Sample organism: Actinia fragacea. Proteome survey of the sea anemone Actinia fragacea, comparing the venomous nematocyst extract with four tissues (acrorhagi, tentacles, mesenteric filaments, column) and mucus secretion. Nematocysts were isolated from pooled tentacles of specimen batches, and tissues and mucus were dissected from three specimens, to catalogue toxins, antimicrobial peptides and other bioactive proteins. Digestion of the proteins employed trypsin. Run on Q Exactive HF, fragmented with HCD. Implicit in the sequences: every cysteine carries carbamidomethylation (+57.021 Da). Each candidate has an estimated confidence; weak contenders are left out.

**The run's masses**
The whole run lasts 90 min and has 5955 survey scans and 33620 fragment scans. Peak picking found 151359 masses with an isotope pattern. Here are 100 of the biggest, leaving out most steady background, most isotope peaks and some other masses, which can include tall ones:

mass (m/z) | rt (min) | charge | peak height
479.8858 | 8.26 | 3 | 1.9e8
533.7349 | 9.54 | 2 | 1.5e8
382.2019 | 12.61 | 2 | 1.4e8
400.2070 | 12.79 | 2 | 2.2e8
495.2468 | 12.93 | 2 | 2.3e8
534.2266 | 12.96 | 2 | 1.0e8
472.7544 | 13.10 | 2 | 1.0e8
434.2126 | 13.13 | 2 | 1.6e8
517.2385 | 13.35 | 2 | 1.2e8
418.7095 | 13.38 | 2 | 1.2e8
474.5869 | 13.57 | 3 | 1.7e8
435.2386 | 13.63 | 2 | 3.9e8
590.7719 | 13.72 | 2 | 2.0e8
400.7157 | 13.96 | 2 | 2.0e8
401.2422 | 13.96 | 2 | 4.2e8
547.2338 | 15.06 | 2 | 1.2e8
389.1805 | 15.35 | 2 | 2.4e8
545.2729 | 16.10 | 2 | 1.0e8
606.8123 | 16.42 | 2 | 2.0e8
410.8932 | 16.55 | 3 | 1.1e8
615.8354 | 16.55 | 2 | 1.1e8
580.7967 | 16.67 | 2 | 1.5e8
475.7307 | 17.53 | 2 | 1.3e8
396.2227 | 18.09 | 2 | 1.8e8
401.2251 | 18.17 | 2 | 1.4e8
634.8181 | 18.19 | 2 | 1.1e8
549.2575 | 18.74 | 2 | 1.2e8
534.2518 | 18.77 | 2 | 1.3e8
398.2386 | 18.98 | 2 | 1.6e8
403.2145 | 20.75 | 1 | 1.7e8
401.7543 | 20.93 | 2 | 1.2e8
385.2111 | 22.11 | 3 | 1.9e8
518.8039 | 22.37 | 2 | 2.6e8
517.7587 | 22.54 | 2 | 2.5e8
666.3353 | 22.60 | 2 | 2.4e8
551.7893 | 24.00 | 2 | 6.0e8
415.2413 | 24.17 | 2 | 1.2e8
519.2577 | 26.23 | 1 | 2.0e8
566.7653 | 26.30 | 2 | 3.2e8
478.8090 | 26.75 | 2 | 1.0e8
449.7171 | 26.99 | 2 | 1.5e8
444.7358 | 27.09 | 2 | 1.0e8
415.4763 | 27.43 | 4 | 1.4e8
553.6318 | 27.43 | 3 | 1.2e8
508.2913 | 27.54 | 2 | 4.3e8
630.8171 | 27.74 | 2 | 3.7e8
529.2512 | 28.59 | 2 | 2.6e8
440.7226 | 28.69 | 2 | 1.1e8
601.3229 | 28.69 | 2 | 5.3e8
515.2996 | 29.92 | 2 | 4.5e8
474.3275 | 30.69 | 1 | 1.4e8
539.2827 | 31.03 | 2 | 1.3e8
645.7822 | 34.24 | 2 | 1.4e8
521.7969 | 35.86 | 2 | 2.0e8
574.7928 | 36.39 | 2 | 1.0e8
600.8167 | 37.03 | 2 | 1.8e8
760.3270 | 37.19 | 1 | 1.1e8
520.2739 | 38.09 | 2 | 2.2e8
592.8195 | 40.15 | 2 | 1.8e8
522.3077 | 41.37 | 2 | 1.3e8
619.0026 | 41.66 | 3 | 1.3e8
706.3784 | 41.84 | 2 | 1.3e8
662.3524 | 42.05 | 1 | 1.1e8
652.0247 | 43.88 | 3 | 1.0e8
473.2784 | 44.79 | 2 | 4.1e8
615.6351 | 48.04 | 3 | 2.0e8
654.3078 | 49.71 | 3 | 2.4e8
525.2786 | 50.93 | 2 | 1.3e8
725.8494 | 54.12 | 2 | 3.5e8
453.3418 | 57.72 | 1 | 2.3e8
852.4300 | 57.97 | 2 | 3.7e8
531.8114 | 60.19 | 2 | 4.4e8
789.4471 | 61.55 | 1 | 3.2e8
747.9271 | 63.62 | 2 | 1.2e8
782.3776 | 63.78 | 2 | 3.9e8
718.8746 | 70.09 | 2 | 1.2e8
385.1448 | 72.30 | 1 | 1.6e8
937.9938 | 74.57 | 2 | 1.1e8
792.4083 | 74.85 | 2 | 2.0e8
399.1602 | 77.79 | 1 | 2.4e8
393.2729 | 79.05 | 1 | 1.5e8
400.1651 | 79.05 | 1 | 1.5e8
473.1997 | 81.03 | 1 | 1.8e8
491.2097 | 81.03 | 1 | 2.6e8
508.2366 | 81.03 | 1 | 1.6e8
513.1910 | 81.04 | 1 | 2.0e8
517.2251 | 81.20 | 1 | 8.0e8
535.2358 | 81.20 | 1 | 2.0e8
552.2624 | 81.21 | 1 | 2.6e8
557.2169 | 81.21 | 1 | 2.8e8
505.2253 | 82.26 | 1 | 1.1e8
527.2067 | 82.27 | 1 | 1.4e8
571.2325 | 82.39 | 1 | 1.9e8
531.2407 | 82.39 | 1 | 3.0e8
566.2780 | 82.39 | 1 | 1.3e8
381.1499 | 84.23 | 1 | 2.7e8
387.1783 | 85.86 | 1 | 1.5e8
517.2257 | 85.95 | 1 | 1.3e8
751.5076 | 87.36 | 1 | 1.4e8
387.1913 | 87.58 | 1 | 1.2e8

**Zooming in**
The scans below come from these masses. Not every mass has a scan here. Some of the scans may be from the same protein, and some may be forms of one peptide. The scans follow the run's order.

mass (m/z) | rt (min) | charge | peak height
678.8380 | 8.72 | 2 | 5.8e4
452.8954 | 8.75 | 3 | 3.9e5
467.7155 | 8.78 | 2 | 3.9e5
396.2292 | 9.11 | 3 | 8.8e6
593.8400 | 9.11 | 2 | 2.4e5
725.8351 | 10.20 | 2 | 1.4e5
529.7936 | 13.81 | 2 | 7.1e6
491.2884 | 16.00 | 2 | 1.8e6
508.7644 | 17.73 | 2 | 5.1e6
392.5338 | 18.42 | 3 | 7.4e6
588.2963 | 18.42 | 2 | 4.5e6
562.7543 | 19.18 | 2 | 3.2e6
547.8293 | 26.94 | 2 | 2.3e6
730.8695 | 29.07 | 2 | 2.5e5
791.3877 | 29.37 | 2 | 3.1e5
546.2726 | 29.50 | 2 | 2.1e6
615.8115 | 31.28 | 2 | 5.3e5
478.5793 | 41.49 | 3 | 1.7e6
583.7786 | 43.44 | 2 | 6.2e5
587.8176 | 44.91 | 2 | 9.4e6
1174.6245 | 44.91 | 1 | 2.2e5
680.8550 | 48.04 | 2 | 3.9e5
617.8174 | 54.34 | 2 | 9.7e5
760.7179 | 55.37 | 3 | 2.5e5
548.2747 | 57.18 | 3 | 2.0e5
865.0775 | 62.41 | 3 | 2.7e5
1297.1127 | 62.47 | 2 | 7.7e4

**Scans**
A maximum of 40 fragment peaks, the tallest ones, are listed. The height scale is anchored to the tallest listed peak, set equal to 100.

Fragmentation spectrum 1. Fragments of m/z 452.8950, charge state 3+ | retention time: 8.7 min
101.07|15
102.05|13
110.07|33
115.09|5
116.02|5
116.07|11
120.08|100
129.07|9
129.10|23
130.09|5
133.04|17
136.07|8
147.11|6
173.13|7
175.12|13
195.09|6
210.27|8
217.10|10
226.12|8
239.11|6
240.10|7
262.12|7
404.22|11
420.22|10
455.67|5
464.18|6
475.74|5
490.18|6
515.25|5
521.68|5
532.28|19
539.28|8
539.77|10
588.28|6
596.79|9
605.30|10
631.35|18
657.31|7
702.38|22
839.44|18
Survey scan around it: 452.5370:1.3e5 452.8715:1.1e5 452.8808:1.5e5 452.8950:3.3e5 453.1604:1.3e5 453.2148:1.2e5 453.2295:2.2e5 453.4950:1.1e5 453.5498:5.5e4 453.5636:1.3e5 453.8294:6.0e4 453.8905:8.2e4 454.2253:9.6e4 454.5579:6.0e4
Peak annotations: 120.08 immonium F; 110.07 immonium H; 702.38 y6; 532.28 y4; 631.35 y5; 839.44 y7; 101.07 immonium Q; 175.12 y1; 404.22 y3; 420.22 y7^2; 539.77 y9-NH3^2; 605.30 y10^2; 596.79 y10-NH3^2; 539.28 y9-H2O^2; 262.12 b2; 515.25 y4-NH3; 475.74 y8-NH3^2
Interpretation: FNQQHAVQTQR
Match confidence: almost certain, 99%
Alternative assignments: none
Source protein: Synaptonemal complex protein 3-like (LOC116291049, A0A6P8HN01, Actinia tenebrosa)

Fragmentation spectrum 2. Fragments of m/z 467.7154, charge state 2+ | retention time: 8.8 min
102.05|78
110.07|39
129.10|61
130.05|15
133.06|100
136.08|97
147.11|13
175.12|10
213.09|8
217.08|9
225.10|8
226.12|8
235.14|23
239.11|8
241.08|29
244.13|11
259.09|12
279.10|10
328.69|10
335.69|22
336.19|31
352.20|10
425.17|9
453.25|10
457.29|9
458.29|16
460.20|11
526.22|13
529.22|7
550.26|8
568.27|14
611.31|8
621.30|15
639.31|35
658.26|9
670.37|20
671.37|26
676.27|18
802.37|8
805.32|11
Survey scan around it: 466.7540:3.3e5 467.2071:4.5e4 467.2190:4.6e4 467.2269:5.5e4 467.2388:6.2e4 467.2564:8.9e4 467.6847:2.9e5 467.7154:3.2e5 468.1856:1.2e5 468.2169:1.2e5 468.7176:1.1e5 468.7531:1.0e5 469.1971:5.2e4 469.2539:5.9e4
Peak annotations: 133.06 y1; 136.08 immonium Y; 102.05 immonium E; 110.07 immonium H; 639.31 b6; 621.30 b6-H2O; 568.27 b5; 279.10 y2-NH3; 352.20 b3; 425.17 internal HSEA; 550.26 b5-H2O; 611.31 a6; 802.37 b7
Interpretation: ITHSEAYN
Match confidence: highly likely, 95%
Alternative assignments: none
Source protein: Tumor protein D54-like isoform X1 (LOC116290092, A0A6P8H936, Actinia tenebrosa)

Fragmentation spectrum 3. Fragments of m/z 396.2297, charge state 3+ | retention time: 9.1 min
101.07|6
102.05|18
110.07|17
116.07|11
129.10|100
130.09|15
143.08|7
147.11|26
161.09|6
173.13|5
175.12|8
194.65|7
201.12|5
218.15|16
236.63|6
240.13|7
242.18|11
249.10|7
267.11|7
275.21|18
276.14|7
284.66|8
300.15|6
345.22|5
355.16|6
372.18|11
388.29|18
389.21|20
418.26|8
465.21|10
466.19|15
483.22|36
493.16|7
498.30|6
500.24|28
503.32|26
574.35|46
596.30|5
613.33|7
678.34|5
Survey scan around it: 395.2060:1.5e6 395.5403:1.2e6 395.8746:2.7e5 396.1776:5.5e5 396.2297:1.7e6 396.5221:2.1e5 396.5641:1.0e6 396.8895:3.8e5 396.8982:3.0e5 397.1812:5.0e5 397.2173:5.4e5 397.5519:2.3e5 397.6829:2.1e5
Peak annotations: 129.10 y1-H2O; 574.35 y5; 483.22 b4-NH3; 500.24 b4; 147.11 y1; 503.32 y4; 275.21 y2; 388.29 y3; 102.05 immonium E; 130.09 y1-NH3; 372.18 b3; 242.18 internal LK; 613.33 b5; 240.13 b2-H2O; 194.65 y3^2; 101.07 immonium Q; 300.15 internal LAD; 355.16 b3-NH3; 596.30 b5-NH3
Interpretation: KENQLADLKK
Match confidence: almost certain, 99%
Alternative assignments: none
Source protein: Tumor protein D54-like isoform X1 (LOC116290092, A0A6P8H936, Actinia tenebrosa)

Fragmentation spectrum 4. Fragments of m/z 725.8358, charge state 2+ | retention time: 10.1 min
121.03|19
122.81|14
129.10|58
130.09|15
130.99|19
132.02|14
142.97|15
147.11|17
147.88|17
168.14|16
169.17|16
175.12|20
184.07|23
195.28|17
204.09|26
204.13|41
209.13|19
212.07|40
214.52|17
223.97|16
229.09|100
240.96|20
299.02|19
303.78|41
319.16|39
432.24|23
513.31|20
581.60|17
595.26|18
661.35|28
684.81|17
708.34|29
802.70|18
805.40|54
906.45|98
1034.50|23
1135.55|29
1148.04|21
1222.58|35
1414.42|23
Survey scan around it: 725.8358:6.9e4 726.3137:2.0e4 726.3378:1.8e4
Peak annotations: 229.09 b2; 906.45 y9; 129.10 y1-H2O; 805.40 y8; 204.13 y2; 212.07 b2-NH3; 319.16 y3; 1222.58 y12; 1135.55 y11; 661.35 y6; 432.24 y4; 1034.50 y10; 147.11 y1; 130.09 y1-NH3
Interpretation: NNSTQTGSTQIDGK
Match confidence: highly likely, 90%
Alternative assignments: none
Source protein: MAP/microtubule affinity-regulating kinase 3 (LOC116299598, A0A6P8IAC7, Actinia tenebrosa)

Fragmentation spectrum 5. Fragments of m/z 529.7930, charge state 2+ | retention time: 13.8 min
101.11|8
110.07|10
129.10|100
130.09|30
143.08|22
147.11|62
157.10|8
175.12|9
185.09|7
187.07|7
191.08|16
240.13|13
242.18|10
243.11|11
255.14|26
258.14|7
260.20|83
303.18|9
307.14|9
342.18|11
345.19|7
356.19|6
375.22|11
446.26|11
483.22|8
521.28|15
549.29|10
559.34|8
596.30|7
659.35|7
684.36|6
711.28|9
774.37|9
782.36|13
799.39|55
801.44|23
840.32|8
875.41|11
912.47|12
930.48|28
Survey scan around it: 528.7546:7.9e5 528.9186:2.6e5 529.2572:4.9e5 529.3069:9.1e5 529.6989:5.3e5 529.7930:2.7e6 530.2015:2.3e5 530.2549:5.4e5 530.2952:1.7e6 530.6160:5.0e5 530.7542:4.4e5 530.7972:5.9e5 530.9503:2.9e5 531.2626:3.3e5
Compared with scan 3, the neutral mass is about 128.10 Da lighter. Shared peaks include that scan's y1. Shifted by that mass: scan 3's y3 to 260.20 (y2 here), y4 to 375.22 (y3 here), y5 to 446.26 (y4 here).
Peak annotations: 129.10 y1-H2O; 260.20 y2; 147.11 y1; 799.39 b7; 130.09 y1-NH3; 930.48 y8; 801.44 y7; 521.28 prec-NH3^2; 240.13 b2-H2O; 782.36 b7-NH3; 912.47 b8; 243.11 internal NQ; 446.26 y4; 375.22 y3; 242.18 y2-H2O; 559.34 y5; 483.22 b4-NH3; 101.11 a1; 596.30 b5-NH3; 258.14 b2; 187.07 internal AD; 684.36 b6; 356.19 internal NQL
Interpretation: KENQLADLK
Match confidence: almost certain, 99%
Alternative assignments: none
Source protein: Tumor protein D54-like isoform X1 (LOC116290092, A0A6P8H936, Actinia tenebrosa)

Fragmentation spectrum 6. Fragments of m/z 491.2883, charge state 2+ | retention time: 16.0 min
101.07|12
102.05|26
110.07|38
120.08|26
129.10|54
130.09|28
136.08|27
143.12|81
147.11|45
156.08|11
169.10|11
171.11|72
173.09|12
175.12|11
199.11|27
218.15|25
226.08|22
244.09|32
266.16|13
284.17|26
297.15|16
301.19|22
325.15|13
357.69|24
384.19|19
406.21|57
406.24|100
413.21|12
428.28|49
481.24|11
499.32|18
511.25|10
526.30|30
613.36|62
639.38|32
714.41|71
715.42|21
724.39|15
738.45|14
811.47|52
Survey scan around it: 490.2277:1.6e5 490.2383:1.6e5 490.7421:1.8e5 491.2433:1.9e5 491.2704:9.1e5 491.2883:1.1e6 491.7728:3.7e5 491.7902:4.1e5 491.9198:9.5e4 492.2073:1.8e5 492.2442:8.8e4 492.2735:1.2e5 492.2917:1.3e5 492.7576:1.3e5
Peak annotations: 406.24 y8^2; 143.12 a2; 171.11 b2; 714.41 y7; 613.36 y6; 129.10 y1-H2O; 811.47 y8; 428.28 y4; 147.11 y1; 130.09 y1-NH3; 199.11 internal PT; 218.15 y2; 384.19 internal APTN; 499.32 y5; 481.24 internal PTNAP; 169.10 internal AP
Interpretation: VAPTNAPIAK
Match confidence: almost certain, 99%
Alternative assignments: none
Source protein: Beta-ureidopropionase (LOC116289666, A0A6P8HIQ9, Actinia tenebrosa)

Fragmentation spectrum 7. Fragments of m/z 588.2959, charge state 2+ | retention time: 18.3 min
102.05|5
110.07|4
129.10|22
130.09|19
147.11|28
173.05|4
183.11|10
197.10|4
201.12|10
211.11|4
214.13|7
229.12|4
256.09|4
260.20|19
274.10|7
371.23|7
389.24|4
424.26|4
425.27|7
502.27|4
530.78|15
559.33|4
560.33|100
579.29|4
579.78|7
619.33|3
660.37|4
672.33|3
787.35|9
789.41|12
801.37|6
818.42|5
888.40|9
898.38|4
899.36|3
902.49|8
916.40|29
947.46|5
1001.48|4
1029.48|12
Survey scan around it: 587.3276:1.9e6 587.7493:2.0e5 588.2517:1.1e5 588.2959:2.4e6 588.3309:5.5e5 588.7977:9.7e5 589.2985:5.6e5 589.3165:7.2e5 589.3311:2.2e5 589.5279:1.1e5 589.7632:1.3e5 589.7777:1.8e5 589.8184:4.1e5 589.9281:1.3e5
Peak annotations: 147.11 y1; 129.10 y1-H2O; 260.20 y2; 130.09 y1-NH3; 1029.48 b9; 201.12 a2; 371.23 y3-H2O; 947.46 y8; 102.05 a1; 818.42 y7; 211.11 b2-H2O; 389.24 y3; 898.38 b8-H2O; 579.29 prec-H2O^2; 229.12 b2; 899.36 b8-NH3; 619.33 y5
Interpretation: EVEAQETELK
Match confidence: highly likely, 90%
Alternative assignments: none
Source protein: EH domain-binding protein 1-like isoform X1 (LOC116292830, A0A6P8HTM4, Actinia tenebrosa)

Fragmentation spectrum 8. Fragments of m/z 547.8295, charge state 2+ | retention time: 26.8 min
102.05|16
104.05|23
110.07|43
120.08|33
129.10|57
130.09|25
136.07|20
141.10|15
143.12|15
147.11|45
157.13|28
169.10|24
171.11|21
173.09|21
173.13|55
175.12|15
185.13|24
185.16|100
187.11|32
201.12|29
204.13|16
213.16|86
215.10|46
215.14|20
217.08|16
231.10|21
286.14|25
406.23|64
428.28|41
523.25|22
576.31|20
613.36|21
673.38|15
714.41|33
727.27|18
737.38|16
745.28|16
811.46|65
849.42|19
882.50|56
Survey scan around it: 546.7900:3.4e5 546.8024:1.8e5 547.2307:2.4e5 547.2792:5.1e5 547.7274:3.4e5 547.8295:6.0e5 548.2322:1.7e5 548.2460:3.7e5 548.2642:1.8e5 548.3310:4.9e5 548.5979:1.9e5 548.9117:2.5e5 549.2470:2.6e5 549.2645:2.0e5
Compared with scan 6, the neutral mass is about 113.08 Da heavier. Shared peaks include scan 6's y1, y4, y6, y7, y8 and y8^2.
Peak annotations: 185.16 a2; 213.16 b2; 811.46 y8; 406.23 y8^2; 129.10 y1-H2O; 882.50 y9; 147.11 y1; 428.28 y4; 714.41 y7; 201.12 y2-NH3; 157.13 internal IA-CO; 130.09 y1-NH3; 185.13 internal IA; 169.10 internal AP; 613.36 y6; 171.11 internal VA; 141.10 internal AP-CO; 143.12 internal VA-CO
Interpretation: IVAPTNAPIAK
Match confidence: almost certain, 99%
Alternative assignments: none
Source protein: Beta-ureidopropionase (LOC116289666, A0A6P8HIQ9, Actinia tenebrosa)

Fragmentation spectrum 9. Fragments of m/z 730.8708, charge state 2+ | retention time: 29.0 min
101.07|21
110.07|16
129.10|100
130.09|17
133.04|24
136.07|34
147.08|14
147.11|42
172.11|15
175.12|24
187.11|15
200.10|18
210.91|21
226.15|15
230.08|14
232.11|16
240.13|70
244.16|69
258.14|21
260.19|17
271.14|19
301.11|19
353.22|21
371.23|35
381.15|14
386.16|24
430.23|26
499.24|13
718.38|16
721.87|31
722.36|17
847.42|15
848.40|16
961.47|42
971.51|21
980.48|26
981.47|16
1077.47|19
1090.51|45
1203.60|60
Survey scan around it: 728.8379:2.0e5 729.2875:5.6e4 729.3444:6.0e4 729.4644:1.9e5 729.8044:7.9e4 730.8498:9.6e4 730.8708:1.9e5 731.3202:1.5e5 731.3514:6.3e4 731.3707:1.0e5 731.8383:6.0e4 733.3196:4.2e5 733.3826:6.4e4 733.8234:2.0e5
Peak annotations: 129.10 y1-H2O; 240.13 b2-H2O; 1203.60 y10; 1090.51 y9; 961.47 y8; 147.11 y1; 371.23 b3; 721.87 prec-H2O^2; 101.07 immonium Q; 258.14 b2; 353.22 b3-H2O; 200.10 internal QA; 130.09 y1-NH3; 260.19 y2; 722.36 prec-NH3^2; 718.38 y6; 847.42 y7; 172.11 internal QA-CO
Interpretation: EKLENEMQQAIK
Match confidence: almost certain, 99%
Alternative assignments: none
Source protein: Paraspeckle component 1-like (LOC116289899, A0A6P8H8D3, Actinia tenebrosa)

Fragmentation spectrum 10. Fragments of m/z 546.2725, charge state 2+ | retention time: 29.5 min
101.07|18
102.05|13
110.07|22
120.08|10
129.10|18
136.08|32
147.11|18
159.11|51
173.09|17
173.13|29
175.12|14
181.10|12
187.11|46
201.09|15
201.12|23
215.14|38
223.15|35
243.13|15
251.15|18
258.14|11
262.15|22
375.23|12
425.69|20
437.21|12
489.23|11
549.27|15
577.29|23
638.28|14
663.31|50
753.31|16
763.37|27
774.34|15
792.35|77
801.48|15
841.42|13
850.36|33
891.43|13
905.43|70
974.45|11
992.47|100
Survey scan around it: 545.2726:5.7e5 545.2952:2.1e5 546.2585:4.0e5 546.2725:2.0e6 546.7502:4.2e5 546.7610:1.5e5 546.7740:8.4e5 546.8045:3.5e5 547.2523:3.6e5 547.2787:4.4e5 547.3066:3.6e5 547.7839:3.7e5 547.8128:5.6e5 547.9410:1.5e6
Peak annotations: 992.47 y8; 792.35 y6; 905.43 y7; 159.11 a2; 663.31 y5; 187.11 b2; 215.14 internal LE-CO; 173.13 internal SL-CO; 201.12 internal SL; 129.10 y1-H2O; 147.11 y1; 549.27 y4; 243.13 internal LE; 774.34 y6-H2O; 102.05 immonium E; 258.14 y2-H2O; 974.45 y8-H2O
Interpretation: VSLENCLEK
Match confidence: almost certain, 99%
Alternative assignments: none
Source protein: Beta-ureidopropionase (LOC116289666, A0A6P8HIQ9, Actinia tenebrosa)

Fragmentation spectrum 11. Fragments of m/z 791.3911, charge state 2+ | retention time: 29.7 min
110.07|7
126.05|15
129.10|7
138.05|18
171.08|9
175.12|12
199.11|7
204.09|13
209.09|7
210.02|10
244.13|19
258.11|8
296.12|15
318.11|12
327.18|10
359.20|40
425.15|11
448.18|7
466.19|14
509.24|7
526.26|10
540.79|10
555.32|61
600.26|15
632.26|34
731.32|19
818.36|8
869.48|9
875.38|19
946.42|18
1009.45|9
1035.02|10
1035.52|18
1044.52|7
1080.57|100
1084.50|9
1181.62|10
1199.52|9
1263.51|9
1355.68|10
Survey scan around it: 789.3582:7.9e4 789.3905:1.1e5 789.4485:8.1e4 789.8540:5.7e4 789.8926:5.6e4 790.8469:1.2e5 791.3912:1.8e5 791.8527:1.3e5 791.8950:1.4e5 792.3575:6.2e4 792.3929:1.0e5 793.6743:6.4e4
Peak annotations: 1080.57 y10; 555.32 y5; 359.20 y3; 296.12 b3-H2O; 175.12 y1; 1355.68 y13; 526.26 internal PNSNI; 1181.62 y11; 540.79 y10^2; 869.48 y8; 1009.45 b10-H2O; 209.09 b2-H2O; 199.11 a2
Interpretation: EPSSTPNSNIPVPSR
Match confidence: almost certain, 99%
Alternative assignments: none
Source protein: MAP/microtubule affinity-regulating kinase 3 (LOC116299598, A0A6P8IAC7, Actinia tenebrosa)

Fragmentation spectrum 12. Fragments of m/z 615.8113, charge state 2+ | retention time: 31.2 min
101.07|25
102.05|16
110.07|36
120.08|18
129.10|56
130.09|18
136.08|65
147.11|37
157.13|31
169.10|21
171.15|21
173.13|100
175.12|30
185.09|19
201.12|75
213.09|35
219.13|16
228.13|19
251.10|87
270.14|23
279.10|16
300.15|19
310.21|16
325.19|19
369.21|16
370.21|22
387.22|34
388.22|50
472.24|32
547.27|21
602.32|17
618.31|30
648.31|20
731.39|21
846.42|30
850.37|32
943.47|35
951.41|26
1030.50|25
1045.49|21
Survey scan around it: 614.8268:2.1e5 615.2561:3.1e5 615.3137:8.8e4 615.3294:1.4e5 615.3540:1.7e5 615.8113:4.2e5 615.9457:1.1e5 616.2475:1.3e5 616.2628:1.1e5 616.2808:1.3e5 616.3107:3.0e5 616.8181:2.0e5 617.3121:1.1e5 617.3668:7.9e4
Peak annotations: 173.13 a2; 201.12 b2; 129.10 y1-H2O; 147.11 y1; 943.47 y9; 472.24 y9^2; 618.31 y6; 846.42 y8; 1030.50 y10; 270.14 b3-H2O; 547.27 y5; 731.39 y7; 300.15 internal DLA; 130.09 y1-NH3; 102.05 immonium E
Interpretation: SLSPDLAAEEAK
Match confidence: almost certain, 99%
Alternative assignments: none
Source protein: Tumor protein D54-like isoform X1 (LOC116290092, A0A6P8H936, Actinia tenebrosa)

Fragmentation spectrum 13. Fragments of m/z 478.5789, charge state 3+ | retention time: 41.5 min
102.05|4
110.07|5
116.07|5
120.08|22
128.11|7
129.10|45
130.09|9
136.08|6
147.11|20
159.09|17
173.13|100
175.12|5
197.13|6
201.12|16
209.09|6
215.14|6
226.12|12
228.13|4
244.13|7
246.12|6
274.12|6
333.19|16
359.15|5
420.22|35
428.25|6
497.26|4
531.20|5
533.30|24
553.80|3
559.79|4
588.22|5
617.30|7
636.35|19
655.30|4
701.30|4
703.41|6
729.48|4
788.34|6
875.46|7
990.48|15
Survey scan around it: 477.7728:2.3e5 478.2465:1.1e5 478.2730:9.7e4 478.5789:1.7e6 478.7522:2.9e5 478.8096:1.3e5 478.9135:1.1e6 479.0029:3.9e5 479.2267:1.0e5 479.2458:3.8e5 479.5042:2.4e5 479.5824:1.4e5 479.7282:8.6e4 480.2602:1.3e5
Peak annotations: 173.13 a2; 129.10 y1-H2O; 420.22 y3; 533.30 y4; 147.11 y1; 159.09 immonium W; 201.12 b2; 333.19 y2; 990.48 y9; 130.09 y1-NH3; 244.13 internal DK; 617.30 y11^2; 875.46 y8; 788.34 b8; 246.12 internal SW-CO; 703.41 y6; 274.12 internal SW; 359.15 internal DKD; 559.79 y10^2
Interpretation: SIDKDGDGLISWK
Match confidence: almost certain, 99%
Alternative assignments: none
Source protein: 45 kDa calcium-binding protein (LOC116293899, A0A6P8HX42, Actinia tenebrosa)

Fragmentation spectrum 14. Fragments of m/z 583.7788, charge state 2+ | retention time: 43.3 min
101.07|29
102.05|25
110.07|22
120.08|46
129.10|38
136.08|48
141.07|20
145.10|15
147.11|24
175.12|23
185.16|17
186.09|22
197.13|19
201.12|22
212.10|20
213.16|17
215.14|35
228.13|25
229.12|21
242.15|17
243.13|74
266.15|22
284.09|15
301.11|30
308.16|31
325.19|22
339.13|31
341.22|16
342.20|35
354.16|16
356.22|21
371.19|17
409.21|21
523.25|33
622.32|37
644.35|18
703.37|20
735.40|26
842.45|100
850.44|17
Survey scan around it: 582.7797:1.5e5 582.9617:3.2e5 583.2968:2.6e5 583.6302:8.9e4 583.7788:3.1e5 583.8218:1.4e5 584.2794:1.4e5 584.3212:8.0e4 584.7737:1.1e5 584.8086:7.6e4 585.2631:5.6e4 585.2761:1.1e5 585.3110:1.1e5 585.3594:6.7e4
Peak annotations: 120.08 immonium F; 129.10 y1-H2O; 622.32 y5; 523.25 y4; 301.11 b3; 735.40 y6; 147.11 y1; 186.09 b2; 409.21 y3; 284.09 b3-NH3
Interpretation: ANDMLVNFDK
Match confidence: almost certain, 99%
Alternative assignments: none
Source protein: 45 kDa calcium-binding protein (LOC116293899, A0A6P8HX42, Actinia tenebrosa)

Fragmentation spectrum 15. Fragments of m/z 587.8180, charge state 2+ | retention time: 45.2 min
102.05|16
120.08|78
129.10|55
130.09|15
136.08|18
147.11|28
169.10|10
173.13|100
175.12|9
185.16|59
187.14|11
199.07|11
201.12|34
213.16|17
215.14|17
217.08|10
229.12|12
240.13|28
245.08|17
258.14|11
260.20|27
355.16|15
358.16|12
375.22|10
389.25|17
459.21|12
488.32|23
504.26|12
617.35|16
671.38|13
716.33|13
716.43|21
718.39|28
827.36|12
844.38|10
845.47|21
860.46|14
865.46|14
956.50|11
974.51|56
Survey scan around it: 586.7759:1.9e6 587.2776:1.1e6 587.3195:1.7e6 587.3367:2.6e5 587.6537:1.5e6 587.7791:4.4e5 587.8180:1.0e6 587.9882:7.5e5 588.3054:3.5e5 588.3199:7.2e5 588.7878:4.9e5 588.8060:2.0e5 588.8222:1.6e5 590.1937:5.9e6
Peak annotations: 173.13 a2; 974.51 y8; 201.12 b2; 488.32 y4; 845.47 y7; 716.43 y6; 389.25 y3; 102.05 immonium E; 358.16 internal EEV; 459.21 b4; 956.50 y8-H2O; 175.12 y1
Interpretation: SIEEEVVTLR
Match confidence: almost certain, 99%
Alternative assignments: none
Source protein: Tumor protein D54-like isoform X1 (LOC116290092, A0A6P8H936, Actinia tenebrosa)

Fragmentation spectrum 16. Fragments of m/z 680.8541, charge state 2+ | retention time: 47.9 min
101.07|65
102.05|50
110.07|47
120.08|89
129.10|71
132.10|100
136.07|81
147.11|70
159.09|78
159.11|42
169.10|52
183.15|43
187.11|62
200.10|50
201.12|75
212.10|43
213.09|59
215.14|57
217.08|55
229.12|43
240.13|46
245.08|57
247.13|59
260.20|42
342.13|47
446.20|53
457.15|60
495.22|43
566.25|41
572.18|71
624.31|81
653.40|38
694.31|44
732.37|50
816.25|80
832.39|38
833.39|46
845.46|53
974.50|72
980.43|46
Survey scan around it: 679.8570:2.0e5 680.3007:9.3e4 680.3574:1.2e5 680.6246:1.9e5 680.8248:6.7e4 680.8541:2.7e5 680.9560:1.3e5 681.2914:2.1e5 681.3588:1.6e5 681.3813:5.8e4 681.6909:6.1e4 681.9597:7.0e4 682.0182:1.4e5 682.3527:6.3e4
Peak annotations: 120.08 immonium F; 624.31 y11^2; 129.10 y1-H2O; 147.11 y1; 101.07 immonium Q; 183.15 a2
Interpretation: LPNFQDDVIATK
Match confidence: less likely, 35%
Alternative assignments: something else (more likely than not, 65%)
Source protein: RNA helicase (LOC116298609, A0A6P8I6L8, Actinia tenebrosa), if the peptide is right

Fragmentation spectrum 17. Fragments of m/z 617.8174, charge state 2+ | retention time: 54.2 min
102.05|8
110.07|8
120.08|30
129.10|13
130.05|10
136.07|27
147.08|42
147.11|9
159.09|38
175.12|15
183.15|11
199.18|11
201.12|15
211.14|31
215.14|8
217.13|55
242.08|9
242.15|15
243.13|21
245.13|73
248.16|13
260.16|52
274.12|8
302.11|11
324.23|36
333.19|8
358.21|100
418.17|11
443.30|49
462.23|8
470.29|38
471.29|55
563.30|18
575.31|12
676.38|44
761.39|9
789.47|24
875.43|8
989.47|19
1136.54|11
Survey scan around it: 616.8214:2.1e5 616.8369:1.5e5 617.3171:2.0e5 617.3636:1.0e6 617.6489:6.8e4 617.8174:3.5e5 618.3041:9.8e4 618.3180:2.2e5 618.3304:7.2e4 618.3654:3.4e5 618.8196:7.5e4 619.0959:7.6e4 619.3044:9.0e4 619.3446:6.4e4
Peak annotations: 676.38 y6; 159.09 immonium W; 789.47 y7; 563.30 y5; 129.10 y1-H2O; 248.16 y2; 242.08 b3-H2O; 147.11 y1; 102.05 immonium E
Interpretation: GSDWIISEVTK
Match confidence: almost certain, 99%
Alternative assignments: none
Source protein: NADH dehydrogenase [ubiquinone] flavoprotein 1, mitochondrial (LOC116304682, A0A6P8ITQ9, Actinia tenebrosa)

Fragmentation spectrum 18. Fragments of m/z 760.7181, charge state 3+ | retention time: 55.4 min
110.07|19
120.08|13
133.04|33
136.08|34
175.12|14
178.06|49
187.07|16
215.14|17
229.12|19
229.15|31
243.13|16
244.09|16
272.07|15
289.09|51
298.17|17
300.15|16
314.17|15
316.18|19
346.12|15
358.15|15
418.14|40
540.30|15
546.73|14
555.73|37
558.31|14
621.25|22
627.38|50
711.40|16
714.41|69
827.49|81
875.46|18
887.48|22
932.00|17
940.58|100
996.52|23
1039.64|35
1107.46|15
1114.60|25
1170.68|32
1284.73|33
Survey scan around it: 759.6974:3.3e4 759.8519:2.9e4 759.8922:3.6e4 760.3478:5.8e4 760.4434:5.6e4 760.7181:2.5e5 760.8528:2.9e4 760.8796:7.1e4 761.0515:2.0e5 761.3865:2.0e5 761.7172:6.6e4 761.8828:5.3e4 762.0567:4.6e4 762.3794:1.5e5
Peak annotations: 940.58 y8; 827.49 y7; 714.41 y6; 289.09 b2; 627.38 y5; 418.14 b3; 555.73 b9^2; 1039.64 y9; 1284.73 y11; 133.04 a1; 1170.68 y10; 996.52 y17^2; 621.25 b10^2; 110.07 immonium H; 875.46 y15^2; 298.17 internal ISP; 932.00 y16^2; 215.14 internal EL-CO; 711.40 y12^2; 243.13 internal EL; 272.07 b2-NH3; 314.17 internal ELA; 546.73 b9-H2O^2; 175.12 y1
Interpretation: CQELAEQHNMVIISPILER
Match confidence: almost certain, 99%
Alternative assignments: none
Source protein: Beta-ureidopropionase (LOC116289666, A0A6P8HIQ9, Actinia tenebrosa)

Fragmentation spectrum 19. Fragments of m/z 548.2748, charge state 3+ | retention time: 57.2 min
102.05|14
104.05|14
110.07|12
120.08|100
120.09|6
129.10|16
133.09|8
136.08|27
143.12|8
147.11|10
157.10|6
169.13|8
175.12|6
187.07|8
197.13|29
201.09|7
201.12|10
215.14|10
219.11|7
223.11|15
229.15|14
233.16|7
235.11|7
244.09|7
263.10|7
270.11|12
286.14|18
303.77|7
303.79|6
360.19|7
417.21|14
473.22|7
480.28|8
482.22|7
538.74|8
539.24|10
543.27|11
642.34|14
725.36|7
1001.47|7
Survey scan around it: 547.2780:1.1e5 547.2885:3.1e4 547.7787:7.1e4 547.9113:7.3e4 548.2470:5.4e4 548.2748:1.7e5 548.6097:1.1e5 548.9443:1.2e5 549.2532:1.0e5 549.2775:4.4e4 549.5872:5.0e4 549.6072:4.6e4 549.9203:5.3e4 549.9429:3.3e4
Peak annotations: 120.08 immonium F; 136.08 immonium Y; 129.10 y1-H2O; 642.34 b6; 104.05 immonium M; 102.05 immonium E; 543.27 b5; 147.11 y1; 480.28 y4; 725.36 y6; 1001.47 y8
Interpretation: KDGELVFENMLGYK
Match confidence: highly likely, 85%
Alternative assignments: something else (less likely, 15%)
Source protein: 45 kDa calcium-binding protein (LOC116293899, A0A6P8HX42, Actinia tenebrosa)

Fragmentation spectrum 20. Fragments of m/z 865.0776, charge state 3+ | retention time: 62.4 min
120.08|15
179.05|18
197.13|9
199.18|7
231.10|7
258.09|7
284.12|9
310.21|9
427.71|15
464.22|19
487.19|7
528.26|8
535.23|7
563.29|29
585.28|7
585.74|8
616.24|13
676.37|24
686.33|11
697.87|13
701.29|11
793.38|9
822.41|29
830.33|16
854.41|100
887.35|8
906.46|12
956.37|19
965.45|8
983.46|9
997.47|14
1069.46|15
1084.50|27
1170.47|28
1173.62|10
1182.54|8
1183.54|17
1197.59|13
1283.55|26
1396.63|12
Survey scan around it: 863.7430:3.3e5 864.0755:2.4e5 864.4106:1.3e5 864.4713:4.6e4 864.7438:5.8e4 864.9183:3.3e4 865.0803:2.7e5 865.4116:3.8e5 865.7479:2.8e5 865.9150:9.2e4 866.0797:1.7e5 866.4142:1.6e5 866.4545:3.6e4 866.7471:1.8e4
Peak annotations: 854.41 y8; 563.29 internal PATGHV; 1170.47 b11; 1084.50 y10; 1283.55 b12; 464.22 internal PATGH; 179.05 y1; 830.33 b7; 427.71 y8^2; 616.24 internal PCTQE; 1197.59 y11; 1396.63 b13; 686.33 y6; 701.29 b6; 284.12 internal EGP; 983.46 y9; 528.26 y4; 887.35 b8; 965.45 y9-H2O; 585.28 y5; 231.10 internal TE; 487.19 internal PCTQ; 258.09 internal PC
Interpretation: VDPCTQEGPGEIIITEPATGHVLC
Match confidence: almost certain, 99%
Alternative assignments: none
Source protein: 4-trimethylaminobutyraldehyde dehydrogenase-like (LOC116300320, A0A6P8IE98, Actinia tenebrosa)

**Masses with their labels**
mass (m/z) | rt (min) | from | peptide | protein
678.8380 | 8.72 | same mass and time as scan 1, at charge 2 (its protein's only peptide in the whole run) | FNQQHAVQTQR | Synaptonemal complex protein 3-like (A0A6P8HN01) (rests on one peptide)
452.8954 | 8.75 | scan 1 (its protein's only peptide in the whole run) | FNQQHAVQTQR | Synaptonemal complex protein 3-like (A0A6P8HN01) (rests on one peptide)
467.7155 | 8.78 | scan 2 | ITHSEAYN | Tumor protein D54-like isoform X1 (A0A6P8H936)
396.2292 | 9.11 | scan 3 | KENQLADLKK | Tumor protein D54-like isoform X1 (A0A6P8H936)
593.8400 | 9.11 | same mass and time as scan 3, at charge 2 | KENQLADLKK | Tumor protein D54-like isoform X1 (A0A6P8H936)
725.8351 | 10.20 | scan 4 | NNSTQTGSTQIDGK | MAP/microtubule affinity-regulating kinase 3 (A0A6P8IAC7)
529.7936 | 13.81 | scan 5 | KENQLADLK | Tumor protein D54-like isoform X1 (A0A6P8H936)
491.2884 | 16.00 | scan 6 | VAPTNAPIAK | Beta-ureidopropionase (A0A6P8HIQ9)
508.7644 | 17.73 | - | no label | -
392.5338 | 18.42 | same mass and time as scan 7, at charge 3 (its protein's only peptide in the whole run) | EVEAQETELK | EH domain-binding protein 1-like isoform X1 (A0A6P8HTM4) (rests on one peptide)
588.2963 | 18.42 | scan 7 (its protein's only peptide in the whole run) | EVEAQETELK | EH domain-binding protein 1-like isoform X1 (A0A6P8HTM4) (rests on one peptide)
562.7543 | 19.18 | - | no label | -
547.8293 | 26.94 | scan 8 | IVAPTNAPIAK | Beta-ureidopropionase (A0A6P8HIQ9)
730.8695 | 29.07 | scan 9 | EKLENEMQQAIK | Paraspeckle component 1-like (A0A6P8H8D3)
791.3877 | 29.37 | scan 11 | EPSSTPNSNIPVPSR | MAP/microtubule affinity-regulating kinase 3 (A0A6P8IAC7)
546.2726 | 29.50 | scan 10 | VSLENCLEK | Beta-ureidopropionase (A0A6P8HIQ9)
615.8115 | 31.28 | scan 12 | SLSPDLAAEEAK | Tumor protein D54-like isoform X1 (A0A6P8H936)
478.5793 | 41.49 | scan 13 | SIDKDGDGLISWK | 45 kDa calcium-binding protein (A0A6P8HX42)
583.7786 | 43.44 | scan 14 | ANDMLVNFDK | 45 kDa calcium-binding protein (A0A6P8HX42)
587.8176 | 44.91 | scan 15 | SIEEEVVTLR | Tumor protein D54-like isoform X1 (A0A6P8H936)
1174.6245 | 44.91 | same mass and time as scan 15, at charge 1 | SIEEEVVTLR | Tumor protein D54-like isoform X1 (A0A6P8H936)
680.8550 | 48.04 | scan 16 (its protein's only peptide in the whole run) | LPNFQDDVIATK (only a guess) | RNA helicase (A0A6P8I6L8), if the peptide is right (rests on one peptide)
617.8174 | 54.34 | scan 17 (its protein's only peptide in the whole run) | GSDWIISEVTK | NADH dehydrogenase [ubiquinone] flavoprotein 1, mitochondrial (A0A6P8ITQ9) (rests on one peptide)
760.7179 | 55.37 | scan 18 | CQELAEQHNMVIISPILER | Beta-ureidopropionase (A0A6P8HIQ9)
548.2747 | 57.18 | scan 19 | KDGELVFENMLGYK | 45 kDa calcium-binding protein (A0A6P8HX42)
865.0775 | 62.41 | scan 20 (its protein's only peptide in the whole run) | VDPCTQEGPGEIIITEPATGHVLC | 4-trimethylaminobutyraldehyde dehydrogenase-like (A0A6P8IE98) (rests on one peptide)
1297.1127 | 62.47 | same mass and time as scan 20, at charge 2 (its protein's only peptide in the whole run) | VDPCTQEGPGEIIITEPATGHVLC | 4-trimethylaminobutyraldehyde dehydrogenase-like (A0A6P8IE98) (rests on one peptide)

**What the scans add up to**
- Scans 2, 3, 5, 12 and 15: 5 peptides of Tumor protein D54-like isoform X1 (LOC116290092, A0A6P8H936, Actinia tenebrosa). These scans cover residues 29-40, 50-59, 65-74 and 115-122 of its 217 residues.
- Scans 4 and 11: 2 peptides of MAP/microtubule affinity-regulating kinase 3 (LOC116299598, A0A6P8IAC7, Actinia tenebrosa). These scans cover residues 563-591 of its 794 residues.
- Scans 6, 8, 10 and 18: 4 peptides of Beta-ureidopropionase (LOC116289666, A0A6P8HIQ9, Actinia tenebrosa). These scans cover residues 22-30, 96-106 and 166-184 of its 402 residues.
- Scans 13, 14 and 19: 3 peptides of 45 kDa calcium-binding protein (LOC116293899, A0A6P8HX42, Actinia tenebrosa). These scans cover residues 90-103, 150-162 and 231-240 of its 353 residues.